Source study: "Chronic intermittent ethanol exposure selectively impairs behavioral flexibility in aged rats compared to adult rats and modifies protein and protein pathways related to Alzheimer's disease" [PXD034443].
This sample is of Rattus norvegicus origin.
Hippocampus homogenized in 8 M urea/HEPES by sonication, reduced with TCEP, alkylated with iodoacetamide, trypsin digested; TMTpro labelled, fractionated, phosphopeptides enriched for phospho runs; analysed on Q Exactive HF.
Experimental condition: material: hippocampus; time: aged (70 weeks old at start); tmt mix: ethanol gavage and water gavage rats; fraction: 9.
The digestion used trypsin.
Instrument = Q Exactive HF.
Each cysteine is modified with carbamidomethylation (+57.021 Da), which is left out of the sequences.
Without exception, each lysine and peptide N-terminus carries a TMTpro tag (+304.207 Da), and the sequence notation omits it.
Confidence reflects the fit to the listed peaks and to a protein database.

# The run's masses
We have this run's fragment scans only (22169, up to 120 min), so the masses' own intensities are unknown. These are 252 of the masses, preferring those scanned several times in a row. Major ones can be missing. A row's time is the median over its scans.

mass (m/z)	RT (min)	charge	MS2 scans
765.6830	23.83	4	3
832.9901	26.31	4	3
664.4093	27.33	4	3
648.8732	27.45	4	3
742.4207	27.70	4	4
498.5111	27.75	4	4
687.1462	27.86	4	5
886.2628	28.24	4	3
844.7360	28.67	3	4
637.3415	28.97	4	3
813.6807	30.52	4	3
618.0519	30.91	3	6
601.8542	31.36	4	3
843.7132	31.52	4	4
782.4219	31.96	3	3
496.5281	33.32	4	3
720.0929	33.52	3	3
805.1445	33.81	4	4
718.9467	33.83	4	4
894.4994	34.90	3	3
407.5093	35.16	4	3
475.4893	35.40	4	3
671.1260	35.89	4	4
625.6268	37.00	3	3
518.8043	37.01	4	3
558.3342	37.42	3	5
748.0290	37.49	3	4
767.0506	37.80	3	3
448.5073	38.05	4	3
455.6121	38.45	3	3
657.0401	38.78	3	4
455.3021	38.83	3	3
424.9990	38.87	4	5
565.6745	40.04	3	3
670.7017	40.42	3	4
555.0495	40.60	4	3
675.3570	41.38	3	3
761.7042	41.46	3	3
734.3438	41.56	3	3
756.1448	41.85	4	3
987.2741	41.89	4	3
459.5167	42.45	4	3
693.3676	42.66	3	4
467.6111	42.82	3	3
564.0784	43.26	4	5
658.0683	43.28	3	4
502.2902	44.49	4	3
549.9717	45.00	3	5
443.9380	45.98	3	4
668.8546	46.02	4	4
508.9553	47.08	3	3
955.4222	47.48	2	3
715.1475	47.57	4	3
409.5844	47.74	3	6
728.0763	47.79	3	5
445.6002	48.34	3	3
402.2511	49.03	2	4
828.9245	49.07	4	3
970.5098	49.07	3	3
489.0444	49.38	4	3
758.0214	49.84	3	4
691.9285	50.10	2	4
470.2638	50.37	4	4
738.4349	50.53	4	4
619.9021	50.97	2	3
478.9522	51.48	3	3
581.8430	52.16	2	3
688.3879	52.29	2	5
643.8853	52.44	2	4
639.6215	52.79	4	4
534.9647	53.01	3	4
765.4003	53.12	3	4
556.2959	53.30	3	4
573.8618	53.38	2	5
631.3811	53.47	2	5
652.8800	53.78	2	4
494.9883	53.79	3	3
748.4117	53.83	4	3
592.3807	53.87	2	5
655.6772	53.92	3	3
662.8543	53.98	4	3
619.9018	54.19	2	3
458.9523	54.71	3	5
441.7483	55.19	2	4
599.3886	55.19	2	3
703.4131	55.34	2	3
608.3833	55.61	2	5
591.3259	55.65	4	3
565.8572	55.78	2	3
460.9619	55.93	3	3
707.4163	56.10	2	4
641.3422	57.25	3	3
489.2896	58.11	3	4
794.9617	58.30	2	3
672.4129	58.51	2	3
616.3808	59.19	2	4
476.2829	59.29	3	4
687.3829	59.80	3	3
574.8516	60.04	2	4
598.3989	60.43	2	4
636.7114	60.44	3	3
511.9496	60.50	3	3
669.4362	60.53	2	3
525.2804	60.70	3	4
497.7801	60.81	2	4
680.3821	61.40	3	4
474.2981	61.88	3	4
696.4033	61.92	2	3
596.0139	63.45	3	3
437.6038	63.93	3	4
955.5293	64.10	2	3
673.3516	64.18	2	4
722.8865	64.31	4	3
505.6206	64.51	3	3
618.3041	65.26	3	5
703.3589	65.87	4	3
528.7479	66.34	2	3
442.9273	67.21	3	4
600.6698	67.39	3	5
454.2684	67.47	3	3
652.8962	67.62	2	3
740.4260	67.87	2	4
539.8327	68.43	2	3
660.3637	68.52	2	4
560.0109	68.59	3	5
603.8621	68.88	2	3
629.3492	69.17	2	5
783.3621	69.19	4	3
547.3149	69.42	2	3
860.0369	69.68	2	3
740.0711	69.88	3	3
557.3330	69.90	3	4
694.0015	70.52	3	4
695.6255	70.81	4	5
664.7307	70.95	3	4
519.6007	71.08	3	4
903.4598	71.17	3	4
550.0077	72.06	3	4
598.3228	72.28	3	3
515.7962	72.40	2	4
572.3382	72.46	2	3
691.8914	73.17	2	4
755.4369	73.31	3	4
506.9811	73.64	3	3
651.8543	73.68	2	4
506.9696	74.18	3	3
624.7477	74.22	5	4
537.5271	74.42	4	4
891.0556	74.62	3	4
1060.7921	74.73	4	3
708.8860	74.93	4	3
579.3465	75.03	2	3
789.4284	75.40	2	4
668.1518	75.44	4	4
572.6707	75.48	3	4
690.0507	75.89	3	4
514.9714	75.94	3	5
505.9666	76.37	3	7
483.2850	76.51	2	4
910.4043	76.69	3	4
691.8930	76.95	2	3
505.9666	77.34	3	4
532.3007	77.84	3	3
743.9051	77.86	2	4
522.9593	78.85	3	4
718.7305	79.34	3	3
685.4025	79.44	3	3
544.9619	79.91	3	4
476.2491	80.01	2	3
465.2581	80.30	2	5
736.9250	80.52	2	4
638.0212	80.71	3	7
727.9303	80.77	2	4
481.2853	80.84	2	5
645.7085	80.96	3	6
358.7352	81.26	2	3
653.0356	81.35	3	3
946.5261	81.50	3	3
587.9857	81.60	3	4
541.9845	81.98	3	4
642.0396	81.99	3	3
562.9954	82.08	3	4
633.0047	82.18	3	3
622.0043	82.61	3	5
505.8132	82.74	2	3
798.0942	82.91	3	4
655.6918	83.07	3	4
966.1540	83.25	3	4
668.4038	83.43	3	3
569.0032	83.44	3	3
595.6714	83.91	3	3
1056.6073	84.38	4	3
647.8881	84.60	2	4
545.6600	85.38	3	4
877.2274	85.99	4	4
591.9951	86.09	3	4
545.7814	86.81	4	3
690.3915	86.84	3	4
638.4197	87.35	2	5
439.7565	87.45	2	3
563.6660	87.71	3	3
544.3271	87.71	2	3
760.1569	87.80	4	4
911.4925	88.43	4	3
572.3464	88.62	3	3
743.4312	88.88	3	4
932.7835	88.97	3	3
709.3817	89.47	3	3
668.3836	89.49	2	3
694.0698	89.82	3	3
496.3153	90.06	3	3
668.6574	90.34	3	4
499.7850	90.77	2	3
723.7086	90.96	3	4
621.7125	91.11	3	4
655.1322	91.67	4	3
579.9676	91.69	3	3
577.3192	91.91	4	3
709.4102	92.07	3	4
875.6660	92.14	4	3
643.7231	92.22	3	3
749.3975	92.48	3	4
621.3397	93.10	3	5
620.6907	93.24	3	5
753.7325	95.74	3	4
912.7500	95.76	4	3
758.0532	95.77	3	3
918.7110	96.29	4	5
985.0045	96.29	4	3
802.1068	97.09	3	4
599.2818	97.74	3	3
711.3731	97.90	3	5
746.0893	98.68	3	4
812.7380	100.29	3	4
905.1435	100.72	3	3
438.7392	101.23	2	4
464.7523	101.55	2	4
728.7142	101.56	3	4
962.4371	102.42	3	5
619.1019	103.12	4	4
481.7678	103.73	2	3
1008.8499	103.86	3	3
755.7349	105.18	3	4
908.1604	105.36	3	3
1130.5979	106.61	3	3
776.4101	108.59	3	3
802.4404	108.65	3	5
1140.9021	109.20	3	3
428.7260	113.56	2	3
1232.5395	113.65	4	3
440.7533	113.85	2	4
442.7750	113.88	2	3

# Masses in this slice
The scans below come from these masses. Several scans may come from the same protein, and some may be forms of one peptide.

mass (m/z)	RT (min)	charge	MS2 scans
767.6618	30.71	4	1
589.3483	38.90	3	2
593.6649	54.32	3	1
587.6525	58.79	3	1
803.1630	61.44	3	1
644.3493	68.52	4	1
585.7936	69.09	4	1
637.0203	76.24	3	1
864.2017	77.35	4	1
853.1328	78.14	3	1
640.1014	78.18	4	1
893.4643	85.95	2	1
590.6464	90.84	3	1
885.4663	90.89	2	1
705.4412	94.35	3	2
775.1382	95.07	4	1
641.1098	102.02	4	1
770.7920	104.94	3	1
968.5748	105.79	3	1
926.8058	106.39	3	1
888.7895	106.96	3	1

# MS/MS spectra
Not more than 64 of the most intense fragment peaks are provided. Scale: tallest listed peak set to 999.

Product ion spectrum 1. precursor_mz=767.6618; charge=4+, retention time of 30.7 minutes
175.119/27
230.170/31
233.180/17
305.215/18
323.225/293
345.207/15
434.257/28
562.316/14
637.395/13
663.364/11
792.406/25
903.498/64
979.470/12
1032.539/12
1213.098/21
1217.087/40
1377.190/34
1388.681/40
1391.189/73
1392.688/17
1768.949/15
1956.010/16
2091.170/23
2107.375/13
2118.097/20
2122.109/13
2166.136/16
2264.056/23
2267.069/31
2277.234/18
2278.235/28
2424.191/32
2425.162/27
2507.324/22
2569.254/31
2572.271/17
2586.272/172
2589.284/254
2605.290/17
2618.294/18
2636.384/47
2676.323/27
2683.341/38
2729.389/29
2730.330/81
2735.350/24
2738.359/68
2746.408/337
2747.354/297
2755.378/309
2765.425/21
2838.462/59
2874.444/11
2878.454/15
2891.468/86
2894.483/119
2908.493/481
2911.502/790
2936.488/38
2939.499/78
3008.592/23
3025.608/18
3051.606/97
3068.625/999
Leading candidate: no confident match

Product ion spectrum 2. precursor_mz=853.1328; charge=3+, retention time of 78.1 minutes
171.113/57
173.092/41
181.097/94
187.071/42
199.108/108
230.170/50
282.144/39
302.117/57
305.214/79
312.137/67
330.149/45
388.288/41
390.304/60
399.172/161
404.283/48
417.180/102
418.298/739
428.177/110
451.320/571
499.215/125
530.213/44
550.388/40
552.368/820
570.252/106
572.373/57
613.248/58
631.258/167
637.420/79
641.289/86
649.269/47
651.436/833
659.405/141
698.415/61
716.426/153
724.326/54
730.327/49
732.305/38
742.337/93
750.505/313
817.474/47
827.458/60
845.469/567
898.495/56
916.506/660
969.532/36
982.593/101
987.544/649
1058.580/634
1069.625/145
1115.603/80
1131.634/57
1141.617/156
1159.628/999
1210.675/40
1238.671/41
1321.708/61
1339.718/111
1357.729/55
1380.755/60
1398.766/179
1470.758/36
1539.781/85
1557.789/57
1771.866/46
Leading candidate: LPGSGEAAATPTMSMTVVTK
Confidence: 99%
Source protein: Phosphofurin acidic cluster sorting protein 2 (Pacs2, D3ZJG4)
Fragment annotation:
171.113/57 "TP-CO internal"
173.092/41 "AT internal"
181.097/94 "TP-H2O internal"
187.071/42 "GE internal"
199.108/108 "TP internal"
230.170/50 "?"
282.144/39 "?"
302.117/57 "?"
305.214/79 "tag ion"
312.137/67 "PTM-H2O internal"
330.149/45 "PTM internal"
388.288/41 "?"
390.304/60 "a1"
399.172/161 "?"
404.283/48 "?"
417.180/102 "PTMS internal"
418.298/739 "b1"
428.177/110 "PGSGE internal"
451.320/571 "y1"
499.215/125 "PGSGEA internal"
530.213/44 "?"
550.388/40 "?"
552.368/820 "y2"
570.252/106 "?"
572.373/57 "b3"
613.248/58 "?"
631.258/167 "?"
637.420/79 "?"
641.289/86 "?"
649.269/47 "PTMSMT internal"
651.436/833 "y3"
659.405/141 "b4"
698.415/61 "b5-H2O"
716.426/153 "b5"
724.326/54 "?"
730.327/49 "?"
732.305/38 "?"
742.337/93 "?"
750.505/313 "y4"
817.474/47 "a6"
827.458/60 "b6-H2O"
845.469/567 "b6"
898.495/56 "b7-H2O"
916.506/660 "b7"
969.532/36 "b8-H2O"
982.593/101 "y6"
987.544/649 "b8"
1058.580/634 "b9"
1069.625/145 "y7"
1115.603/80 "?"
1131.634/57 "a10"
1141.617/156 "b10-H2O"
1159.628/999 "b10"
1210.675/40 "?"
1238.671/41 "b11-H2O"
1321.708/61 "?"
1339.718/111 "b12-H2O"
1357.729/55 "b12"
1380.755/60 "y10-H2O"
1398.766/179 "y10"
1470.758/36 "b13-H2O"
1539.781/85 "?"
1557.789/57 "b14-H2O"
1771.866/46 "?"

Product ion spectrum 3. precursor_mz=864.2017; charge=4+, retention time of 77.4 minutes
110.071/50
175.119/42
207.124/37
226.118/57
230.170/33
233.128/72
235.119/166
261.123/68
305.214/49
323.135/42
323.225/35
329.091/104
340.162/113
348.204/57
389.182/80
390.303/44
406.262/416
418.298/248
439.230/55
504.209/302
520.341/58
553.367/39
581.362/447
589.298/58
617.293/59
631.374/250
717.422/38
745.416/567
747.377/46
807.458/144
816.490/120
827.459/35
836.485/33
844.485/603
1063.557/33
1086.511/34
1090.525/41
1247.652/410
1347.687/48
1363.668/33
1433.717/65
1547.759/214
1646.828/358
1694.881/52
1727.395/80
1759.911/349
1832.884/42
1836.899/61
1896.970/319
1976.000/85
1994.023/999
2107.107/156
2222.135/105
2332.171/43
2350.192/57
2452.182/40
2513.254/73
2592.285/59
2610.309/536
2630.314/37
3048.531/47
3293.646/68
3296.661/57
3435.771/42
Leading candidate: no peptide assigned

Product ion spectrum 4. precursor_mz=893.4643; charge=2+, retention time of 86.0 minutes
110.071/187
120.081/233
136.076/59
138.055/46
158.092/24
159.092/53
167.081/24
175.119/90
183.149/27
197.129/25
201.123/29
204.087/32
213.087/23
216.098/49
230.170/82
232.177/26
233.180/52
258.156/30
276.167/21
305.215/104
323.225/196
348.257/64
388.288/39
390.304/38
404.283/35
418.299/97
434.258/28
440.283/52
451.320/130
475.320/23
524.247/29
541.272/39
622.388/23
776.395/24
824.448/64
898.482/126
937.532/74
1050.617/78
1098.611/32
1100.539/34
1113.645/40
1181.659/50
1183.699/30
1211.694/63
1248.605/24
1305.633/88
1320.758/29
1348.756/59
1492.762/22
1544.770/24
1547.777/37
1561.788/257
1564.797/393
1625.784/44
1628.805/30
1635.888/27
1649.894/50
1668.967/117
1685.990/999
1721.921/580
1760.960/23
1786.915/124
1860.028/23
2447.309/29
Leading candidate: LGFSDIIMPGEM[Oxidation]R
Confidence: 85%
Next best: LGFSDIIM[Oxidation]PGEMR (5%)
Source protein: Dedicator of cytokinesis protein 4 (Dock4, A0A8I5ZNR8)
Fragment annotation, taking the likeliest candidate:
110.071/187 "?"
120.081/233 "F immonium"
136.076/59 "?"
138.055/46 "?"
158.092/24 "y1-NH3"
159.092/53 "?"
167.081/24 "?"
175.119/90 "y1"
183.149/27 "?"
197.129/25 "?"
201.123/29 "?"
204.087/32 "?"
213.087/23 "?"
216.098/49 "?"
230.170/82 "?"
232.177/26 "?"
233.180/52 "?"
258.156/30 "y2-CH4SO"
276.167/21 "?"
305.215/104 "tag ion"
323.225/196 "?"
348.257/64 "?"
388.288/39 "?"
390.304/38 "a1"
404.283/35 "?"
418.299/97 "b1"
434.258/28 "?"
440.283/52 "?"
451.320/130 "?"
475.320/23 "b2"
524.247/29 "?"
541.272/39 "y5-CH4SO"
622.388/23 "b3"
776.395/24 "?"
824.448/64 "b5"
898.482/126 "y8-CH4SO"
937.532/74 "b6"
1050.617/78 "b7"
1098.611/32 "?"
1100.539/34 "y10-CH4SO"
1113.645/40 "?"
1181.659/50 "b8"
1183.699/30 "?"
1211.694/63 "?"
1248.605/24 "?"
1305.633/88 "?"
1320.758/29 "?"
1348.756/59 "?"
1492.762/22 "?"
1544.770/24 "?"
1547.777/37 "?"
1561.788/257 "?"
1564.797/393 "?"
1625.784/44 "?"
1628.805/30 "?"
1635.888/27 "?"
1649.894/50 "?"
1668.967/117 "?"
1685.990/999 "?"
1721.921/580 "?"
1760.960/23 "?"
1786.915/124 "?"
1860.028/23 "?"
2447.309/29 "?"

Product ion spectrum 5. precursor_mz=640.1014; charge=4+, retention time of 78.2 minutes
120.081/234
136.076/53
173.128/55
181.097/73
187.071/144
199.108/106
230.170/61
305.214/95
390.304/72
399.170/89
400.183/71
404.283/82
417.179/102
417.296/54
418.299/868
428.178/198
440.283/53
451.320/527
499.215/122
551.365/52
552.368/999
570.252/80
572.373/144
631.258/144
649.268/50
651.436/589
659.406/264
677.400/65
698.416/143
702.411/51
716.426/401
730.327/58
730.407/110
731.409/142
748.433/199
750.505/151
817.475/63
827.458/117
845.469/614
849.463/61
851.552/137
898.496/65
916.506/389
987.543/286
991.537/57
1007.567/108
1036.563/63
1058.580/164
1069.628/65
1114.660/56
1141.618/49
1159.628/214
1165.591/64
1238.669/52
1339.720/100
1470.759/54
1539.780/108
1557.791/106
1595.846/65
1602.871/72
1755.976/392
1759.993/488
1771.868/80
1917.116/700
The same neutral mass as scan 2, at another charge and at about the same time. The peaks in common include that scan's b8, b9, b10, y1, y2, y3, y4 and y7.
Leading candidate: LPGSGEAAATPTMSMTVVTK
Confidence: 99%
Source protein: Phosphofurin acidic cluster sorting protein 2 (Pacs2, D3ZJG4)
Fragment annotation:
120.081/234 "?"
136.076/53 "?"
173.128/55 "?"
181.097/73 "TP-H2O internal"
187.071/144 "GE internal"
199.108/106 "TP internal"
230.170/61 "?"
305.214/95 "tag ion"
390.304/72 "a1"
399.170/89 "?"
400.183/71 "?"
404.283/82 "?"
417.179/102 "PTMS internal"
417.296/54 "?"
418.299/868 "b1"
428.178/198 "PGSGE internal"
440.283/53 "?"
451.320/527 "y1"
499.215/122 "PGSGEA internal"
551.365/52 "?"
552.368/999 "y2"
570.252/80 "?"
572.373/144 "b3"
631.258/144 "?"
649.268/50 "PTMSMT internal"
651.436/589 "y3"
659.406/264 "b4"
677.400/65 "?"
698.416/143 "b5-H2O"
702.411/51 "?"
716.426/401 "b5"
730.327/58 "?"
730.407/110 "?"
731.409/142 "?"
748.433/199 "?"
750.505/151 "y4"
817.475/63 "a6"
827.458/117 "b6-H2O"
845.469/614 "b6"
849.463/61 "?"
851.552/137 "y5"
898.496/65 "b7-H2O"
916.506/389 "b7"
987.543/286 "b8"
991.537/57 "?"
1007.567/108 "?"
1036.563/63 "?"
1058.580/164 "b9"
1069.628/65 "y7"
1114.660/56 "?"
1141.618/49 "b10-H2O"
1159.628/214 "b10"
1165.591/64 "?"
1238.669/52 "b11-H2O"
1339.720/100 "b12-H2O"
1470.759/54 "b13-H2O"
1539.780/108 "?"
1557.791/106 "b14-H2O"
1595.846/65 "?"
1602.871/72 "?"
1755.976/392 "?"
1759.993/488 "?"
1771.868/80 "?"
1917.116/700 "?"

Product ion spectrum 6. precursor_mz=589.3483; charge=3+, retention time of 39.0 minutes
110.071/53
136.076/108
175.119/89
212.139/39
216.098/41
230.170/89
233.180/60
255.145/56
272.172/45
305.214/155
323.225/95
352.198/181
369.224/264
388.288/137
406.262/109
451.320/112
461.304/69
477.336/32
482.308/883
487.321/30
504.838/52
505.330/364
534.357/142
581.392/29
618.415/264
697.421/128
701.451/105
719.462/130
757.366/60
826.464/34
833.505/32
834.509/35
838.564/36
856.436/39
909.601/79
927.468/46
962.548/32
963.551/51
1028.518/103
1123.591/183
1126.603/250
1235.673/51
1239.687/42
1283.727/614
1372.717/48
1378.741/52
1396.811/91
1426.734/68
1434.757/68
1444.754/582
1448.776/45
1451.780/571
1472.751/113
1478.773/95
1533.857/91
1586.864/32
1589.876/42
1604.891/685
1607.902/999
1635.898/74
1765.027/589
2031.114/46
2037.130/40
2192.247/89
Leading candidate: no peptide assigned

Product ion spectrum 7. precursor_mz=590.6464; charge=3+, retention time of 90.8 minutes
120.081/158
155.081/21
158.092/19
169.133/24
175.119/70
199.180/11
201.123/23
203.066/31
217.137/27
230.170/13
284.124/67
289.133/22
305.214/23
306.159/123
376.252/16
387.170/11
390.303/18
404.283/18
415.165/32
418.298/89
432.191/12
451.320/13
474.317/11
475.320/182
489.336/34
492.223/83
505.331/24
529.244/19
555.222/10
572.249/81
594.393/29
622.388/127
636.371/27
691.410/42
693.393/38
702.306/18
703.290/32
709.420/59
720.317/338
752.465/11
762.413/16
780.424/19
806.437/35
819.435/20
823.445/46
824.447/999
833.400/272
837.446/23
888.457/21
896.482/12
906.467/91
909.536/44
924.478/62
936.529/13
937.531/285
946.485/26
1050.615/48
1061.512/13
Compared with scan 4, the neutral mass is about 16.00 Da lighter. The peaks in common include scan 4's b1, b2, b3, b5, b6, b7 and y1.
Leading candidate: LGFSDIIMPGEMR
Confidence: 99%
Source protein: Dedicator of cytokinesis protein 4 (Dock4, A0A8I5ZNR8)
Fragment annotation:
120.081/158 "F immonium"
155.081/21 "PG internal"
158.092/19 "y1-NH3"
169.133/24 "?"
175.119/70 "y1"
199.180/11 "?"
201.123/23 "?"
203.066/31 "SD internal"
217.137/27 "?"
230.170/13 "?"
284.124/67 "PGE internal"
289.133/22 "y2-NH3"
305.214/23 "tag ion"
306.159/123 "y2"
376.252/16 "?"
387.170/11 "?"
390.303/18 "a1"
404.283/18 "?"
415.165/32 "MPGE internal"
418.298/89 "b1"
432.191/12 "?"
451.320/13 "?"
474.317/11 "?"
475.320/182 "b2"
489.336/34 "?"
492.223/83 "y4"
505.331/24 "?"
529.244/19 "?"
555.222/10 "?"
572.249/81 "y5-NH3"
594.393/29 "a3"
622.388/127 "b3"
636.371/27 "?"
691.410/42 "b4-H2O"
693.393/38 "?"
702.306/18 "y6-H2O"
703.290/32 "y6-NH3"
709.420/59 "b4"
720.317/338 "y6"
752.465/11 "?"
762.413/16 "?"
780.424/19 "?"
806.437/35 "b5-H2O"
819.435/20 "?"
823.445/46 "?"
824.447/999 "b5"
833.400/272 "y7"
837.446/23 "?"
888.457/21 "?"
896.482/12 "?"
906.467/91 "?"
909.536/44 "a6"
924.478/62 "?"
936.529/13 "?"
937.531/285 "b6"
946.485/26 "y8"
1050.615/48 "b7"
1061.512/13 "y9"

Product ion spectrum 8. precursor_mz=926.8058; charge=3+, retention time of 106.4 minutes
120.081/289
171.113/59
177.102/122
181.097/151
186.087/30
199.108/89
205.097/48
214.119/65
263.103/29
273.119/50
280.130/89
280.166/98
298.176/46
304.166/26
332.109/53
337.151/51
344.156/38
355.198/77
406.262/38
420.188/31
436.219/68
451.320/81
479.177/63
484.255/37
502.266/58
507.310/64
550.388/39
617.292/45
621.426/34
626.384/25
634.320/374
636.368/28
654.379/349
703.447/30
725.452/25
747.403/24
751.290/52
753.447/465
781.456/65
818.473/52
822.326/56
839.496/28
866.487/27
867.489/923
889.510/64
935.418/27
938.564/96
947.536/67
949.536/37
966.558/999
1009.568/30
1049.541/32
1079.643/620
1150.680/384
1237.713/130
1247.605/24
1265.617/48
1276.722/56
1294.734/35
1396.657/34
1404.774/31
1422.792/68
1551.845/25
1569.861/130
Leading candidate: TTFVNVIASGQFSEDMIPTVGFN
Confidence: 99%
Source protein: ADP-ribosylation factor-like protein 8B (Arl8b, Q66HA6)
Fragment annotation:
120.081/289 "F immonium"
171.113/59 "PT-CO internal"
177.102/122 "GF-CO internal"
181.097/151 "PT-H2O internal"
186.087/30 "GQ internal"
199.108/89 "PT internal"
205.097/48 "GF internal"
214.119/65 "VN internal"
263.103/29 "y2-NH3"
273.119/50 "SGQ internal"
280.130/89 "y2"
280.166/98 "PTV-H2O internal"
298.176/46 "PTV internal"
304.166/26 "VGF internal"
332.109/53 "SED internal"
337.151/51 "y3"
344.156/38 "ASGQ internal"
355.198/77 "PTVG internal"
406.262/38 "b1"
420.188/31 "SGQF internal"
436.219/68 "y4"
451.320/81 "?"
479.177/63 "FSED internal"
484.255/37 "?"
502.266/58 "PTVGF internal"
507.310/64 "b2"
550.388/39 "?"
617.292/45 "y6-NH3"
621.426/34 "?"
626.384/25 "a3"
634.320/374 "y6"
636.368/28 "b3-H2O"
654.379/349 "b3"
703.447/30 "?"
725.452/25 "a4"
747.403/24 "y7"
751.290/52 "?"
753.447/465 "b4"
781.456/65 "?"
818.473/52 "?"
822.326/56 "?"
839.496/28 "a5"
866.487/27 "?"
867.489/923 "b5"
889.510/64 "?"
935.418/27 "?"
938.564/96 "a6"
947.536/67 "?"
949.536/37 "b6-NH3"
966.558/999 "b6"
1009.568/30 "?"
1049.541/32 "?"
1079.643/620 "b7"
1150.680/384 "b8"
1237.713/130 "b9"
1247.605/24 "?"
1265.617/48 "?"
1276.722/56 "b10-H2O"
1294.734/35 "b10"
1396.657/34 "?"
1404.774/31 "b11-H2O"
1422.792/68 "b11"
1551.845/25 "b12-H2O"
1569.861/130 "b12"

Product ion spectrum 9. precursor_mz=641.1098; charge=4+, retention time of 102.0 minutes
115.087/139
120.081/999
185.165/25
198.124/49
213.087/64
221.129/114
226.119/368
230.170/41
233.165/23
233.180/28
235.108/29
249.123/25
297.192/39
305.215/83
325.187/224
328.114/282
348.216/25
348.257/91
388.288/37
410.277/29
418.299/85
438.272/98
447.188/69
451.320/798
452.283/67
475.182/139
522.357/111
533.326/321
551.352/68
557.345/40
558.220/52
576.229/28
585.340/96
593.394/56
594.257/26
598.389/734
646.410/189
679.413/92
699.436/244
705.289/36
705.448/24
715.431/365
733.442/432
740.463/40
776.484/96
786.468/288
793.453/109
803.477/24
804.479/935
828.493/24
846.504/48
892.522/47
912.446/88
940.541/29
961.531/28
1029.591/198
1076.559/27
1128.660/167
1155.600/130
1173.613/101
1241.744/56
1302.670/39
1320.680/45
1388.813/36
Leading candidate: LDISAPQVIFPDDFTFK
Confidence: 99%
Source protein: Vacuolar protein sorting 13 homolog D (Vps13d, A0A8I6GHP9)
Fragment annotation:
115.087/139 "?"
120.081/999 "F immonium"
185.165/25 "?"
198.124/49 "PQ-CO internal"
213.087/64 "PD internal"
221.129/114 "FT-CO internal"
226.119/368 "PQ internal"
230.170/41 "?"
233.165/23 "?"
233.180/28 "?"
235.108/29 "?"
249.123/25 "FT internal"
297.192/39 "?"
305.215/83 "tag ion"
325.187/224 "PQV internal"
328.114/282 "PDD internal"
348.216/25 "?"
348.257/91 "?"
388.288/37 "?"
410.277/29 "?"
418.299/85 "b1"
438.272/98 "PQVI internal"
447.188/69 "?"
451.320/798 "y1"
452.283/67 "?"
475.182/139 "FPDD internal"
522.357/111 "?"
533.326/321 "b2"
551.352/68 "?"
557.345/40 "?"
558.220/52 "?"
576.229/28 "PDDFT internal"
585.340/96 "PQVIF internal"
593.394/56 "?"
594.257/26 "?"
598.389/734 "y2"
646.410/189 "b3"
679.413/92 "?"
699.436/244 "y3"
705.289/36 "?"
705.448/24 "a4"
715.431/365 "b4-H2O"
733.442/432 "b4"
740.463/40 "?"
776.484/96 "a5"
786.468/288 "b5-H2O"
793.453/109 "?"
803.477/24 "?"
804.479/935 "b5"
828.493/24 "y4-H2O"
846.504/48 "y4"
892.522/47 "?"
912.446/88 "?"
940.541/29 "?"
961.531/28 "y5"
1029.591/198 "b7"
1076.559/27 "y6"
1128.660/167 "b8"
1155.600/130 "y7-H2O"
1173.613/101 "y7"
1241.744/56 "b9"
1302.670/39 "y8-H2O"
1320.680/45 "y8"
1388.813/36 "b10"

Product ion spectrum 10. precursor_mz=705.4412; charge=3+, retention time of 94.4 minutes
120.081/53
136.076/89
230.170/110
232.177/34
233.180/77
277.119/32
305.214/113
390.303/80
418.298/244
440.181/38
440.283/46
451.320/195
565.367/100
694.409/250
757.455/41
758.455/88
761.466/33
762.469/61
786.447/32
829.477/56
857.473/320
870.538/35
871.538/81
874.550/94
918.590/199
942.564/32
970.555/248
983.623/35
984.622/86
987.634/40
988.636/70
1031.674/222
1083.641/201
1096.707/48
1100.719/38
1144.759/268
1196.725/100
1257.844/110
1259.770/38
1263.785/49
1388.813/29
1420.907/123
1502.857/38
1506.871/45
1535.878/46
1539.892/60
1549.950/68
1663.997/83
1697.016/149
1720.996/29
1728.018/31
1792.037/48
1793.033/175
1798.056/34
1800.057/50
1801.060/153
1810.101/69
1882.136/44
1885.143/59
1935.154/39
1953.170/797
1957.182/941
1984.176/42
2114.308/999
Leading candidate: unidentified

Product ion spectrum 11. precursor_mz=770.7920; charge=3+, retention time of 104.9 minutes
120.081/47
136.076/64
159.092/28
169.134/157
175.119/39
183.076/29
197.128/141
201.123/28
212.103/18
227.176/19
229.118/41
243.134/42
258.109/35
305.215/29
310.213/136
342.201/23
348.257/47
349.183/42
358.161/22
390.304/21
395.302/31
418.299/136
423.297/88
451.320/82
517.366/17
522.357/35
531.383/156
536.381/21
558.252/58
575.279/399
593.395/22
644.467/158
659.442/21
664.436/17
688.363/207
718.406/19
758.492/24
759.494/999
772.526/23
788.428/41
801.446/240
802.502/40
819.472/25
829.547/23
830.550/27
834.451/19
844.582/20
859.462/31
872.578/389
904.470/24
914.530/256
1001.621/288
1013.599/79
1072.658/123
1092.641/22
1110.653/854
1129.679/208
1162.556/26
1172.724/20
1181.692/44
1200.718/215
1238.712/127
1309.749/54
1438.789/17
Leading candidate: ILLDIEAGAPVLLIPESSR
Confidence: 99%
Source protein: Vacuolar protein sorting 13 homolog D (Vps13d, A0A8I6GHP9)
Fragment annotation:
120.081/47 "?"
136.076/64 "?"
159.092/28 "?"
169.134/157 "PV-CO internal"
175.119/39 "y1"
183.076/29 "?"
197.128/141 "PV internal"
201.123/28 "LD-CO internal"
212.103/18 "?"
227.176/19 "LL internal"
229.118/41 "LD internal"
243.134/42 "IE internal"
258.109/35 "EAG internal"
305.215/29 "tag ion"
310.213/136 "PVL internal"
342.201/23 "LLD internal"
348.257/47 "?"
349.183/42 "y3"
358.161/22 "DIE internal"
390.304/21 "a1"
395.302/31 "?"
418.299/136 "b1"
423.297/88 "PVLL internal"
451.320/82 "?"
517.366/17 "?"
522.357/35 "?"
531.383/156 "b2"
536.381/21 "PVLLI internal"
558.252/58 "y5-NH3"
575.279/399 "y5"
593.395/22 "?"
644.467/158 "b3"
659.442/21 "?"
664.436/17 "?"
688.363/207 "y6"
718.406/19 "?"
758.492/24 "?"
759.494/999 "b4"
772.526/23 "?"
788.428/41 "?"
801.446/240 "y7"
802.502/40 "?"
819.472/25 "?"
829.547/23 "?"
830.550/27 "?"
834.451/19 "?"
844.582/20 "a5"
859.462/31 "?"
872.578/389 "b5"
904.470/24 "?"
914.530/256 "y8"
1001.621/288 "b6"
1013.599/79 "y9"
1072.658/123 "b7"
1092.641/22 "y10-H2O"
1110.653/854 "y10"
1129.679/208 "b8"
1162.556/26 "?"
1172.724/20 "a9"
1181.692/44 "y11"
1200.718/215 "b9"
1238.712/127 "y12"
1309.749/54 "y13"
1438.789/17 "y14"

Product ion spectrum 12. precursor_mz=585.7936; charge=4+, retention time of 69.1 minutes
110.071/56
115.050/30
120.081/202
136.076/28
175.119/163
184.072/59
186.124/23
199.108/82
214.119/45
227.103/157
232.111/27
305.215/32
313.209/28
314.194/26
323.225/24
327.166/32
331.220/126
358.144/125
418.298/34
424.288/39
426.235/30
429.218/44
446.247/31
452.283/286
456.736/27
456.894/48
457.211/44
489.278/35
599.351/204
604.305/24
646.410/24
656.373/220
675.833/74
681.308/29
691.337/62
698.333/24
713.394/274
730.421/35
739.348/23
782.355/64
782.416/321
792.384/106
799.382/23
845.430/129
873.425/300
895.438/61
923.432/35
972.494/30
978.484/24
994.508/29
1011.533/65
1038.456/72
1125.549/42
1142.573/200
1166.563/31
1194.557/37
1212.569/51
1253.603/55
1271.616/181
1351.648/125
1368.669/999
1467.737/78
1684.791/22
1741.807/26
Leading candidate: FFGGCVPEMVLTHDDRR
Confidence: 99%
Source protein: Methionine--tRNA ligase, cytoplasmic (Mars1, D3Z941)
Fragment annotation:
110.071/56 "H immonium"
115.050/30 "GG internal"
120.081/202 "F immonium"
136.076/28 "?"
175.119/163 "y1"
184.072/59 "?"
186.124/23 "?"
199.108/82 "PE-CO internal"
214.119/45 "?"
227.103/157 "PE internal"
232.111/27 "?"
305.215/32 "tag ion"
313.209/28 "y2-H2O"
314.194/26 "y2-NH3"
323.225/24 "?"
327.166/32 "?"
331.220/126 "y2"
358.144/125 "PEM internal"
418.298/34 "?"
424.288/39 "a1"
426.235/30 "?"
429.218/44 "y3-NH3"
446.247/31 "y3"
452.283/286 "b1"
456.736/27 "y7(2+)"
456.894/48 "y11(3+)"
457.211/44 "VPEM internal"
489.278/35 "?"
599.351/204 "b2"
604.305/24 "?"
646.410/24 "?"
656.373/220 "b3"
675.833/74 "y11-H2O(2+)"
681.308/29 "y5-NH3"
691.337/62 "?"
698.333/24 "y5"
713.394/274 "b4"
730.421/35 "?"
739.348/23 "?"
782.355/64 "y6-NH3"
782.416/321 "?"
792.384/106 "?"
799.382/23 "y6"
845.430/129 "a5"
873.425/300 "b5"
895.438/61 "y7-NH3"
923.432/35 "?"
972.494/30 "b6"
978.484/24 "?"
994.508/29 "y8-NH3"
1011.533/65 "y8"
1038.456/72 "?"
1125.549/42 "y9-NH3"
1142.573/200 "y9"
1166.563/31 "?"
1194.557/37 "?"
1212.569/51 "?"
1253.603/55 "y10-H2O"
1271.616/181 "y10"
1351.648/125 "y11-NH3"
1368.669/999 "y11"
1467.737/78 "y12"
1684.791/22 "y14"
1741.807/26 "y15"

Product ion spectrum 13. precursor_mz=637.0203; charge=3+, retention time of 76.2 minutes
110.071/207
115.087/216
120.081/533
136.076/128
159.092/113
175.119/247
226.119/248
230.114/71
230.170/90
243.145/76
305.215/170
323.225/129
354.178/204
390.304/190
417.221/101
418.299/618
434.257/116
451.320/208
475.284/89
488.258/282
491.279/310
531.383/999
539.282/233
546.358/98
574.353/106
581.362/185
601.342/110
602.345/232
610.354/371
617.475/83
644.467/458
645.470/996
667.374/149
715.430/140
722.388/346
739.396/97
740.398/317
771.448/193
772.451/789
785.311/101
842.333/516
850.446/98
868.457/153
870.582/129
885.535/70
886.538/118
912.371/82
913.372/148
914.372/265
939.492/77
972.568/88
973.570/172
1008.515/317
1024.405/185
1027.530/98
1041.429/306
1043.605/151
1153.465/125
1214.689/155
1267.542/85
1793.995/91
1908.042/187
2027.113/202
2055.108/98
Leading candidate: EGFTQASLGLLANQR
Confidence: 99%
Source protein: Syndetin (Vps50, F1LSG8)
Fragment annotation:
110.071/207 "?"
115.087/216 "?"
120.081/533 "F immonium"
136.076/128 "?"
159.092/113 "?"
175.119/247 "y1"
226.119/248 "?"
230.114/71 "?"
230.170/90 "?"
243.145/76 "?"
305.215/170 "tag ion"
323.225/129 "?"
354.178/204 "?"
390.304/190 "?"
417.221/101 "y3"
418.299/618 "?"
434.257/116 "b1"
451.320/208 "?"
475.284/89 "?"
488.258/282 "y4"
491.279/310 "b2"
531.383/999 "?"
539.282/233 "?"
546.358/98 "?"
574.353/106 "?"
581.362/185 "?"
601.342/110 "y5"
602.345/232 "?"
610.354/371 "a3"
617.475/83 "?"
644.467/458 "?"
645.470/996 "?"
667.374/149 "?"
715.430/140 "?"
722.388/346 "?"
739.396/97 "b4"
740.398/317 "?"
771.448/193 "y7"
772.451/789 "?"
785.311/101 "?"
842.333/516 "?"
850.446/98 "?"
868.457/153 "?"
870.582/129 "?"
885.535/70 "?"
886.538/118 "?"
912.371/82 "?"
913.372/148 "?"
914.372/265 "?"
939.492/77 "?"
972.568/88 "?"
973.570/172 "?"
1008.515/317 "?"
1024.405/185 "?"
1027.530/98 "?"
1041.429/306 "?"
1043.605/151 "?"
1153.465/125 "?"
1214.689/155 "?"
1267.542/85 "?"
1793.995/91 "?"
1908.042/187 "?"
2027.113/202 "?"
2055.108/98 "?"

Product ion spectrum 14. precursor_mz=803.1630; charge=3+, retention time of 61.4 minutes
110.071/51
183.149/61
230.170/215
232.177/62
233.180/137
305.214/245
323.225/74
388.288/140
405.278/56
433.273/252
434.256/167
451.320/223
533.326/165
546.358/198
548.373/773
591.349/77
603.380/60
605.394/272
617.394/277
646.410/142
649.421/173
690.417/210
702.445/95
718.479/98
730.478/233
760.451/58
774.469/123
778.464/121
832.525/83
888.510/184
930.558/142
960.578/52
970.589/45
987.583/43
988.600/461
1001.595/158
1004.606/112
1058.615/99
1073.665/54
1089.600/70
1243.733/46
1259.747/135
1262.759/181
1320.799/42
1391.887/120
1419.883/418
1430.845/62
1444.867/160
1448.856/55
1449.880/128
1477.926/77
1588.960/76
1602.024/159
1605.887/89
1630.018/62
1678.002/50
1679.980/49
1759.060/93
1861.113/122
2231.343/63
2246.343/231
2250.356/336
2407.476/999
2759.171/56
Leading candidate: QLALAEGKPIETPK
Confidence: 99%
Source protein: Methionine--tRNA ligase, cytoplasmic (Mars1, D3Z941)
Fragment annotation:
110.071/51 "?"
183.149/61 "?"
230.170/215 "?"
232.177/62 "?"
233.180/137 "?"
305.214/245 "tag ion"
323.225/74 "?"
388.288/140 "?"
405.278/56 "a1"
433.273/252 "b1"
434.256/167 "?"
451.320/223 "y1"
533.326/165 "?"
546.358/198 "b2"
548.373/773 "y2"
591.349/77 "?"
603.380/60 "?"
605.394/272 "?"
617.394/277 "b3"
646.410/142 "?"
649.421/173 "y3"
690.417/210 "?"
702.445/95 "y7-NH3(2+)"
718.479/98 "?"
730.478/233 "b4"
760.451/58 "y4-H2O"
774.469/123 "?"
778.464/121 "y4"
832.525/83 "?"
888.510/184 "?"
930.558/142 "b6"
960.578/52 "?"
970.589/45 "y6-H2O"
987.583/43 "b7"
988.600/461 "y6"
1001.595/158 "?"
1004.606/112 "?"
1058.615/99 "?"
1073.665/54 "?"
1089.600/70 "?"
1243.733/46 "?"
1259.747/135 "?"
1262.759/181 "?"
1320.799/42 "?"
1391.887/120 "a8"
1419.883/418 "b8"
1430.845/62 "?"
1444.867/160 "?"
1448.856/55 "?"
1449.880/128 "?"
1477.926/77 "y8"
1588.960/76 "y9-H2O"
1602.024/159 "a10"
1605.887/89 "?"
1630.018/62 "b10"
1678.002/50 "y10"
1679.980/49 "?"
1759.060/93 "b11"
1861.113/122 "?"
2231.343/63 "?"
2246.343/231 "?"
2250.356/336 "?"
2407.476/999 "p"
2759.171/56 "?"

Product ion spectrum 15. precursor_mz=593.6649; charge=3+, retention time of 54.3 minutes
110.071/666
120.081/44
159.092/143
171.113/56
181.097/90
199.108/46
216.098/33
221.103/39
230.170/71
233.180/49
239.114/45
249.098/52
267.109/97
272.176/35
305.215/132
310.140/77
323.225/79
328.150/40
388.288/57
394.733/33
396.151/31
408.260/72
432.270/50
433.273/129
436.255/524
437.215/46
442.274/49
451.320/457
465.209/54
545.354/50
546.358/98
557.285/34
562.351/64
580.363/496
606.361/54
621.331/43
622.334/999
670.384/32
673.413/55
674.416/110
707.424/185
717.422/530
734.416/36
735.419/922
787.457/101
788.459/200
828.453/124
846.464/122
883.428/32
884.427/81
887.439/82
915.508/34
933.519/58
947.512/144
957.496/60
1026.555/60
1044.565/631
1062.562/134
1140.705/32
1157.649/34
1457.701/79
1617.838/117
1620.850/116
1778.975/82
Leading candidate: MWIPTEHEK
Confidence: 99%
Source protein: Dedicator of cytokinesis protein 4 (Dock4, A0A8I5ZNR8)
Fragment annotation:
110.071/666 "H immonium"
120.081/44 "?"
159.092/143 "W immonium"
171.113/56 "PT-CO internal"
181.097/90 "PT-H2O internal"
199.108/46 "PT internal"
216.098/33 "?"
221.103/39 "?"
230.170/71 "?"
233.180/49 "?"
239.114/45 "EH-CO internal"
249.098/52 "EH-H2O internal"
267.109/97 "EH internal"
272.176/35 "?"
305.215/132 "tag ion"
310.140/77 "PTE-H2O internal"
323.225/79 "?"
328.150/40 "PTE internal"
388.288/57 "?"
394.733/33 "?"
396.151/31 "EHE internal"
408.260/72 "a1"
432.270/50 "?"
433.273/129 "?"
436.255/524 "b1"
437.215/46 "?"
442.274/49 "?"
451.320/457 "y1"
465.209/54 "PTEH internal"
545.354/50 "?"
546.358/98 "?"
557.285/34 "?"
562.351/64 "y2-H2O"
580.363/496 "y2"
606.361/54 "?"
621.331/43 "?"
622.334/999 "b2"
670.384/32 "?"
673.413/55 "?"
674.416/110 "?"
707.424/185 "a3"
717.422/530 "y3"
734.416/36 "?"
735.419/922 "b3"
787.457/101 "?"
788.459/200 "?"
828.453/124 "y4-H2O"
846.464/122 "y4"
883.428/32 "?"
884.427/81 "?"
887.439/82 "?"
915.508/34 "b5-H2O"
933.519/58 "b5"
947.512/144 "y5"
957.496/60 "?"
1026.555/60 "y6-H2O"
1044.565/631 "y6"
1062.562/134 "b6"
1140.705/32 "?"
1157.649/34 "y7"
1457.701/79 "?"
1617.838/117 "?"
1620.850/116 "?"
1778.975/82 "p"

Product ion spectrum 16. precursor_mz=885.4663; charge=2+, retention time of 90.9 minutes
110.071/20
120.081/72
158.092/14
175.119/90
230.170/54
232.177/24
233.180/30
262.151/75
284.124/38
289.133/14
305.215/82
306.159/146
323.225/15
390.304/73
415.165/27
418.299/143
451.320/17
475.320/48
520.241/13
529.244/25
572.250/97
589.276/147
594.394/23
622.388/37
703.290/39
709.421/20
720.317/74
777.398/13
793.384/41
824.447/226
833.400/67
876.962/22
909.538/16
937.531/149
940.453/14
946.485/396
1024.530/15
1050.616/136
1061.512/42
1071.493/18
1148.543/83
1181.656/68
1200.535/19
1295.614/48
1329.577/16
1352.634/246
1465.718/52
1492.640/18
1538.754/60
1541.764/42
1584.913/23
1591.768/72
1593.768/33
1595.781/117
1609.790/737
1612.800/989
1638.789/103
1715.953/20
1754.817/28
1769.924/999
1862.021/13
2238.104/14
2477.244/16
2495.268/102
Same neutral mass as scan 7, in a different charge state and at about the same time. The peaks in common include that scan's b6, b7, y1, y2, y6, y7, y8 and y9.
Leading candidate: LGFSDIIMPGEMR
Confidence: 99%
Source protein: Dedicator of cytokinesis protein 4 (Dock4, A0A8I5ZNR8)
Fragment annotation:
110.071/20 "?"
120.081/72 "F immonium"
158.092/14 "y1-NH3"
175.119/90 "y1"
230.170/54 "?"
232.177/24 "?"
233.180/30 "?"
262.151/75 "?"
284.124/38 "PGE internal"
289.133/14 "y2-NH3"
305.215/82 "tag ion"
306.159/146 "y2"
323.225/15 "?"
390.304/73 "a1"
415.165/27 "MPGE internal"
418.299/143 "b1"
451.320/17 "?"
475.320/48 "b2"
520.241/13 "?"
529.244/25 "?"
572.250/97 "y5-NH3"
589.276/147 "y5"
594.394/23 "a3"
622.388/37 "b3"
703.290/39 "y6-NH3"
709.421/20 "b4"
720.317/74 "y6"
777.398/13 "?"
793.384/41 "?"
824.447/226 "b5"
833.400/67 "y7"
876.962/22 "?"
909.538/16 "a6"
937.531/149 "b6"
940.453/14 "?"
946.485/396 "y8"
1024.530/15 "?"
1050.616/136 "b7"
1061.512/42 "y9"
1071.493/18 "?"
1148.543/83 "y10"
1181.656/68 "b8"
1200.535/19 "?"
1295.614/48 "y11"
1329.577/16 "?"
1352.634/246 "y12"
1465.718/52 "?"
1492.640/18 "?"
1538.754/60 "?"
1541.764/42 "?"
1584.913/23 "?"
1591.768/72 "?"
1593.768/33 "?"
1595.781/117 "?"
1609.790/737 "?"
1612.800/989 "?"
1638.789/103 "?"
1715.953/20 "?"
1754.817/28 "?"
1769.924/999 "p"
1862.021/13 "?"
2238.104/14 "?"
2477.244/16 "?"
2495.268/102 "?"

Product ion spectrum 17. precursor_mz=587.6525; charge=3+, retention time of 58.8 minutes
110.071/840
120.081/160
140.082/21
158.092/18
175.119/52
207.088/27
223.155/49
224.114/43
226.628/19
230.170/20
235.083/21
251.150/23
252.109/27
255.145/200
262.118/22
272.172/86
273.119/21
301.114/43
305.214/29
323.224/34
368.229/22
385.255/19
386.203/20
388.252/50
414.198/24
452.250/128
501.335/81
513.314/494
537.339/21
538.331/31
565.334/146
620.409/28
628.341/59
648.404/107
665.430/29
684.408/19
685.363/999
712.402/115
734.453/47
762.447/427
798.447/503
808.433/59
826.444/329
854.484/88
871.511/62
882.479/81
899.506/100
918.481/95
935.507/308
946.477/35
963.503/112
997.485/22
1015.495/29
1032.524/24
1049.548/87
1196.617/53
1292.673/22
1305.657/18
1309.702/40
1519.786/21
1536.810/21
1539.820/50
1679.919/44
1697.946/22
Leading candidate: M[Oxidation]LFNHIGDGALPR
Confidence: 99%
Source protein: Dedicator of cytokinesis protein 4 (Dock4, A0A8I5ZNR8)
Fragment annotation:
110.071/840 "H immonium"
120.081/160 "F immonium"
140.082/21 "?"
158.092/18 "y1-NH3"
175.119/52 "y1"
207.088/27 "?"
223.155/49 "HI-CO internal"
224.114/43 "NH-CO internal"
226.628/19 "?"
230.170/20 "?"
235.083/21 "?"
251.150/23 "HI internal"
252.109/27 "NH internal"
255.145/200 "y2-NH3"
262.118/22 "FN internal"
272.172/86 "y2"
273.119/21 "?"
301.114/43 "GDGA internal"
305.214/29 "tag ion"
323.224/34 "?"
368.229/22 "y3-NH3"
385.255/19 "y3"
386.203/20 "?"
388.252/50 "?"
414.198/24 "?"
452.250/128 "b1"
501.335/81 "b2-CH4SO"
513.314/494 "y5"
537.339/21 "a2"
538.331/31 "?"
565.334/146 "b2"
620.409/28 "?"
628.341/59 "y6"
648.404/107 "b3-CH4SO"
665.430/29 "?"
684.408/19 "a3"
685.363/999 "y7"
712.402/115 "b3"
734.453/47 "?"
762.447/427 "b4-CH4SO"
798.447/503 "y8"
808.433/59 "b4-H2O"
826.444/329 "b4"
854.484/88 "?"
871.511/62 "?"
882.479/81 "?"
899.506/100 "b5-CH4SO"
918.481/95 "y9-NH3"
935.507/308 "y9"
946.477/35 "b5-NH3"
963.503/112 "b5"
997.485/22 "?"
1015.495/29 "?"
1032.524/24 "y10-NH3"
1049.548/87 "y10"
1196.617/53 "y11"
1292.673/22 "y12-NH3"
1305.657/18 "b9"
1309.702/40 "y12"
1519.786/21 "?"
1536.810/21 "?"
1539.820/50 "?"
1679.919/44 "?"
1697.946/22 "?"

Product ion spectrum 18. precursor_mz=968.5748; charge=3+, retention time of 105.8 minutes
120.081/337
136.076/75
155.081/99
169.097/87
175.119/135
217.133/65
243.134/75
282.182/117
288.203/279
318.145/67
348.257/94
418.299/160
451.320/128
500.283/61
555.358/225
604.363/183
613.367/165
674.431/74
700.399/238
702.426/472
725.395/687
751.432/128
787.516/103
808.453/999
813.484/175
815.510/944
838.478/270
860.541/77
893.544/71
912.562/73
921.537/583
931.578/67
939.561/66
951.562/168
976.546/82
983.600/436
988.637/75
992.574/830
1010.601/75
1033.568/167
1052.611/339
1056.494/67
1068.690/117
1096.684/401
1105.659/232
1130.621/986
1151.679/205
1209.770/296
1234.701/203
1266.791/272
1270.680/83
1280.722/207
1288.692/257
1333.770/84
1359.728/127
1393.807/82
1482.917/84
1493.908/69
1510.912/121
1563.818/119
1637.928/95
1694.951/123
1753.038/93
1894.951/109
Leading candidate: LHFIPALIGPFLEVTLIPQPDLR
Confidence: 99%
Source protein: Dedicator of cytokinesis protein 4 (Dock4, A0A8I5ZNR8)
Fragment annotation:
120.081/337 "F immonium"
136.076/75 "?"
155.081/99 "GP internal"
169.097/87 "PA internal"
175.119/135 "y1"
217.133/65 "?"
243.134/75 "LE internal"
282.182/117 "IPA internal"
288.203/279 "y2"
318.145/67 "?"
348.257/94 "?"
418.299/160 "b1"
451.320/128 "?"
500.283/61 "y4"
555.358/225 "b2"
604.363/183 "?"
613.367/165 "?"
674.431/74 "a3"
700.399/238 "?"
702.426/472 "b3"
725.395/687 "y6"
751.432/128 "?"
787.516/103 "a4"
808.453/999 "?"
813.484/175 "?"
815.510/944 "b4"
838.478/270 "y7"
860.541/77 "?"
893.544/71 "?"
912.562/73 "b5"
921.537/583 "?"
931.578/67 "?"
939.561/66 "?"
951.562/168 "y8"
976.546/82 "?"
983.600/436 "b6"
988.637/75 "?"
992.574/830 "?"
1010.601/75 "?"
1033.568/167 "?"
1052.611/339 "y9"
1056.494/67 "?"
1068.690/117 "a7"
1096.684/401 "b7"
1105.659/232 "?"
1130.621/986 "?"
1151.679/205 "y10"
1209.770/296 "b8"
1234.701/203 "y22-H2O(2+)"
1266.791/272 "b9"
1270.680/83 "?"
1280.722/207 "y11"
1288.692/257 "?"
1333.770/84 "?"
1359.728/127 "?"
1393.807/82 "y12"
1482.917/84 "a11"
1493.908/69 "?"
1510.912/121 "b11"
1563.818/119 "?"
1637.928/95 "y14"
1694.951/123 "y15"
1753.038/93 "b13"
1894.951/109 "?"

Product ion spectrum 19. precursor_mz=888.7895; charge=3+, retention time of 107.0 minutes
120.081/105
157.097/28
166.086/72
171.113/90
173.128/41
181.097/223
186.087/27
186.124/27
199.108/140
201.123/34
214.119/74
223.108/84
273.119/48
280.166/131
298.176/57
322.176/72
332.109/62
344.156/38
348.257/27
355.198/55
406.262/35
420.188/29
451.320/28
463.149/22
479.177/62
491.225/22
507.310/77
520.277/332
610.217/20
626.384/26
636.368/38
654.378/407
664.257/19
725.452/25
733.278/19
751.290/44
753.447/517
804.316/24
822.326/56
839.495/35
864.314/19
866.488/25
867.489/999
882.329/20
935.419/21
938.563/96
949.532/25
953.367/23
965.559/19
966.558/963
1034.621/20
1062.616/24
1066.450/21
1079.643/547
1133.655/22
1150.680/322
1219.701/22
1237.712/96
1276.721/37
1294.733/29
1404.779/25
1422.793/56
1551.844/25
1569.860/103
Against scan 8, this peptide measures about 114.05 Da lighter. The peaks in common include scan 8's b5, b6, b7, b8, b9, b10, b11 and b12. Moved by the same mass: scan 8's y2 to 166.09 (y1 here), y3 to 223.11 (y2 here), y4 to 322.18 (y3 here), y6 to 520.28 (y5 here).
Leading candidate: TTFVNVIASGQFSEDMIPTVGF
Confidence: 99%
Source protein: ADP-ribosylation factor-like protein 8B (Arl8b, Q66HA6)
Fragment annotation:
120.081/105 "F immonium"
157.097/28 "VG internal"
166.086/72 "y1"
171.113/90 "PT-CO internal"
173.128/41 "TV-CO internal"
181.097/223 "PT-H2O internal"
186.087/27 "GQ internal"
186.124/27 "VN-CO internal"
199.108/140 "PT internal"
201.123/34 "TV internal"
214.119/74 "VN internal"
223.108/84 "y2"
273.119/48 "SGQ internal"
280.166/131 "PTV-H2O internal"
298.176/57 "PTV internal"
322.176/72 "y3"
332.109/62 "SED internal"
344.156/38 "ASGQ internal"
348.257/27 "?"
355.198/55 "PTVG internal"
406.262/35 "b1"
420.188/29 "SGQF internal"
451.320/28 "?"
463.149/22 "SEDM internal"
479.177/62 "FSED internal"
491.225/22 "?"
507.310/77 "b2"
520.277/332 "y5"
610.217/20 "?"
626.384/26 "a3"
636.368/38 "b3-H2O"
654.378/407 "b3"
664.257/19 "?"
725.452/25 "a4"
733.278/19 "?"
751.290/44 "?"
753.447/517 "b4"
804.316/24 "?"
822.326/56 "?"
839.495/35 "a5"
864.314/19 "?"
866.488/25 "?"
867.489/999 "b5"
882.329/20 "?"
935.419/21 "?"
938.563/96 "a6"
949.532/25 "b6-NH3"
953.367/23 "?"
965.559/19 "?"
966.558/963 "b6"
1034.621/20 "?"
1062.616/24 "b7-NH3"
1066.450/21 "?"
1079.643/547 "b7"
1133.655/22 "b8-NH3"
1150.680/322 "b8"
1219.701/22 "b9-H2O"
1237.712/96 "b9"
1276.721/37 "b10-H2O"
1294.733/29 "b10"
1404.779/25 "b11-H2O"
1422.793/56 "b11"
1551.844/25 "b12-H2O"
1569.860/103 "b12"

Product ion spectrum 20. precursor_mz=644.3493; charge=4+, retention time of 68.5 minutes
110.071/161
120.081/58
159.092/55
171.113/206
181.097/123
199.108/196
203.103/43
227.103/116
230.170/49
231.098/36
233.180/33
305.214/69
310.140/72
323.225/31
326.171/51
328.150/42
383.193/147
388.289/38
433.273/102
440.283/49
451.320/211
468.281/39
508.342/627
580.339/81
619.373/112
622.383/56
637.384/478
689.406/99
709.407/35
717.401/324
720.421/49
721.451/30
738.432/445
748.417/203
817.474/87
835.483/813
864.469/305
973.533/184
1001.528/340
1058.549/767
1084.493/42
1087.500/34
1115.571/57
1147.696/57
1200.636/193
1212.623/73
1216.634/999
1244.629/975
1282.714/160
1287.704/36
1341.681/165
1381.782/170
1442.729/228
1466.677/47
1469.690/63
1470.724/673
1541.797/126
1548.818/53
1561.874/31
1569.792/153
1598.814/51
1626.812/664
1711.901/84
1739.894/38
Leading candidate: QFHFHGWPEVGIPTEGK
Confidence: 99%
Source protein: Receptor-type tyrosine-protein phosphatase epsilon (Ptpre, B2GV87)
Fragment annotation:
110.071/161 "H immonium"
120.081/58 "F immonium"
159.092/55 "W immonium"
171.113/206 "GI internal"
181.097/123 "PT-H2O internal"
199.108/196 "PT internal"
203.103/43 "TE-CO internal"
227.103/116 "PE internal"
230.170/49 "?"
231.098/36 "TE internal"
233.180/33 "?"
305.214/69 "tag ion"
310.140/72 "PTE-H2O internal"
323.225/31 "?"
326.171/51 "PEV internal"
328.150/42 "PTE internal"
383.193/147 "PEVG internal"
388.289/38 "?"
433.273/102 "b1"
440.283/49 "?"
451.320/211 "y1"
468.281/39 "?"
508.342/627 "y2"
580.339/81 "b2"
619.373/112 "y3-H2O"
622.383/56 "?"
637.384/478 "y3"
689.406/99 "a3"
709.407/35 "?"
717.401/324 "b3"
720.421/49 "y4-H2O"
721.451/30 "?"
738.432/445 "y4"
748.417/203 "?"
817.474/87 "y5-H2O"
835.483/813 "y5"
864.469/305 "b4"
973.533/184 "a5"
1001.528/340 "b5"
1058.549/767 "b6"
1084.493/42 "?"
1087.500/34 "?"
1115.571/57 "?"
1147.696/57 "?"
1200.636/193 "?"
1212.623/73 "?"
1216.634/999 "a7"
1244.629/975 "b7"
1282.714/160 "?"
1287.704/36 "?"
1341.681/165 "b8"
1381.782/170 "?"
1442.729/228 "a9"
1466.677/47 "?"
1469.690/63 "?"
1470.724/673 "b9"
1541.797/126 "a10"
1548.818/53 "?"
1561.874/31 "?"
1569.792/153 "b10"
1598.814/51 "a11"
1626.812/664 "b11"
1711.901/84 "a12"
1739.894/38 "b12"
Probably co-isolated: VKDTDDVPM[Oxidation]ILVGNK (4+), giving 622.38 [y3] | 721.45 [y4] | 1282.71 [b6] | 1381.78 [b7]

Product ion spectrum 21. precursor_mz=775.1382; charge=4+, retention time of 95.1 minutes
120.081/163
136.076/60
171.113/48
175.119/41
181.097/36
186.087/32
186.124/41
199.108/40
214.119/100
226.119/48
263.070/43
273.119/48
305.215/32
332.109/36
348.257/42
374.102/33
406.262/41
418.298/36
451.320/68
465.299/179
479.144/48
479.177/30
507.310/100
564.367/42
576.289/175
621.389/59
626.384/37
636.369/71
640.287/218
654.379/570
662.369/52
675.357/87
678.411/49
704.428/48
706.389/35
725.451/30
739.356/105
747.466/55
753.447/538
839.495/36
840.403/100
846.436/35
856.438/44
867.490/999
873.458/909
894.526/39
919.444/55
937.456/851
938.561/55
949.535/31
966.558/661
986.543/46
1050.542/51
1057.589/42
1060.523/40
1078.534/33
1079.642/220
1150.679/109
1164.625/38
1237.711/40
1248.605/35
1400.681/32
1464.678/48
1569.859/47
Compared with scan 8, the neutral mass is about 319.13 Da heavier. Recurring here: scan 8's b3, b4, b5, b6, b7, b8, b9 and b12.
Leading candidate: TTFVNVIASGQFSEDM[Oxidation]IPTVGFNM[Oxidation]R
Confidence: 99%
Source protein: ADP-ribosylation factor-like protein 8B (Arl8b, Q66HA6)
Fragment annotation:
120.081/163 "F immonium"
136.076/60 "?"
171.113/48 "PT-CO internal"
175.119/41 "y1"
181.097/36 "PT-H2O internal"
186.087/32 "GQ internal"
186.124/41 "VN-CO internal"
199.108/40 "PT internal"
214.119/100 "VN internal"
226.119/48 "?"
263.070/43 "DM[Oxidation] internal"
273.119/48 "SGQ internal"
305.215/32 "tag ion"
332.109/36 "SED internal"
348.257/42 "?"
374.102/33 "?"
406.262/41 "b1"
418.298/36 "?"
451.320/68 "?"
465.299/179 "?"
479.144/48 "SEDM[Oxidation] internal"
479.177/30 "FSED internal"
507.310/100 "b2"
564.367/42 "?"
576.289/175 "y5-CH4SO"
621.389/59 "?"
626.384/37 "a3"
636.369/71 "b3-H2O"
640.287/218 "y5"
654.379/570 "b3"
662.369/52 "?"
675.357/87 "y6-CH4SO"
678.411/49 "?"
704.428/48 "?"
706.389/35 "?"
725.451/30 "a4"
739.356/105 "y6"
747.466/55 "?"
753.447/538 "b4"
839.495/36 "a5"
840.403/100 "y7"
846.436/35 "?"
856.438/44 "?"
867.490/999 "b5"
873.458/909 "y8-CH4SO"
894.526/39 "?"
919.444/55 "y8-H2O"
937.456/851 "y8"
938.561/55 "a6"
949.535/31 "b6-NH3"
966.558/661 "b6"
986.543/46 "y9-CH4SO"
1050.542/51 "y9"
1057.589/42 "?"
1060.523/40 "?"
1078.534/33 "?"
1079.642/220 "b7"
1150.679/109 "b8"
1164.625/38 "?"
1237.711/40 "b9"
1248.605/35 "y11-CH4SO"
1400.681/32 "?"
1464.678/48 "y13-CH4SO"
1569.859/47 "b12"

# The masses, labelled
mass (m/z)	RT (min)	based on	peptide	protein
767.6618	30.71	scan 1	no label	-
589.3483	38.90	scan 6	no label	-
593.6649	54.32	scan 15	MWIPTEHEK	Dock4
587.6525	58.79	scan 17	M[Oxidation]LFNHIGDGALPR	Dock4
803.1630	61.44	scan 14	QLALAEGKPIETPK	Mars1
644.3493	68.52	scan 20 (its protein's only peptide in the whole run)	QFHFHGWPEVGIPTEGK	Ptpre (rests on one peptide)
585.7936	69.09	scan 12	FFGGCVPEMVLTHDDRR	Mars1
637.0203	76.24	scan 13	EGFTQASLGLLANQR	Vps50
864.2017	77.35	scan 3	no label	-
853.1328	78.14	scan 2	LPGSGEAAATPTMSMTVVTK	Pacs2
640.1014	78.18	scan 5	LPGSGEAAATPTMSMTVVTK	Pacs2
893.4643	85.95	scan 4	LGFSDIIMPGEM[Oxidation]R (site uncertain)	Dock4
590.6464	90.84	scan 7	LGFSDIIMPGEMR	Dock4
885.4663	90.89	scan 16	LGFSDIIMPGEMR	Dock4
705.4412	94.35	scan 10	no label	-
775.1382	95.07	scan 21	TTFVNVIASGQFSEDM[Oxidation]IPTVGFNM[Oxidation]R	Arl8b
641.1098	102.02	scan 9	LDISAPQVIFPDDFTFK	Vps13d
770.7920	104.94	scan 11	ILLDIEAGAPVLLIPESSR	Vps13d
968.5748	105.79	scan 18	LHFIPALIGPFLEVTLIPQPDLR	Dock4
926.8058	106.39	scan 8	TTFVNVIASGQFSEDMIPTVGFN	Arl8b
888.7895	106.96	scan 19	TTFVNVIASGQFSEDMIPTVGF	Arl8b

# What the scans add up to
- Scans 4, 7, 15, 16, 17 and 18: 4 peptides of Dedicator of cytokinesis protein 4 (Dock4, A0A8I5ZNR8). These scans cover residues 1-9, 389-401, 1060-1082 and 1746-1758 of its 1978 residues.
- Scans 8, 19 and 21: 3 peptides of ADP-ribosylation factor-like protein 8B (Arl8b, Q66HA6). These scans cover residues 34-58 of its 186 residues.
- Scans 9 and 11: 2 peptides of Vacuolar protein sorting 13 homolog D (Vps13d, A0A8I6GHP9). These scans cover residues 712-728 and 2024-2042 of its 4390 residues.
- Scans 12 and 14: 2 peptides of Methionine--tRNA ligase, cytoplasmic (Mars1, D3Z941). These scans cover residues 666-682 and 884-897 of its 979 residues.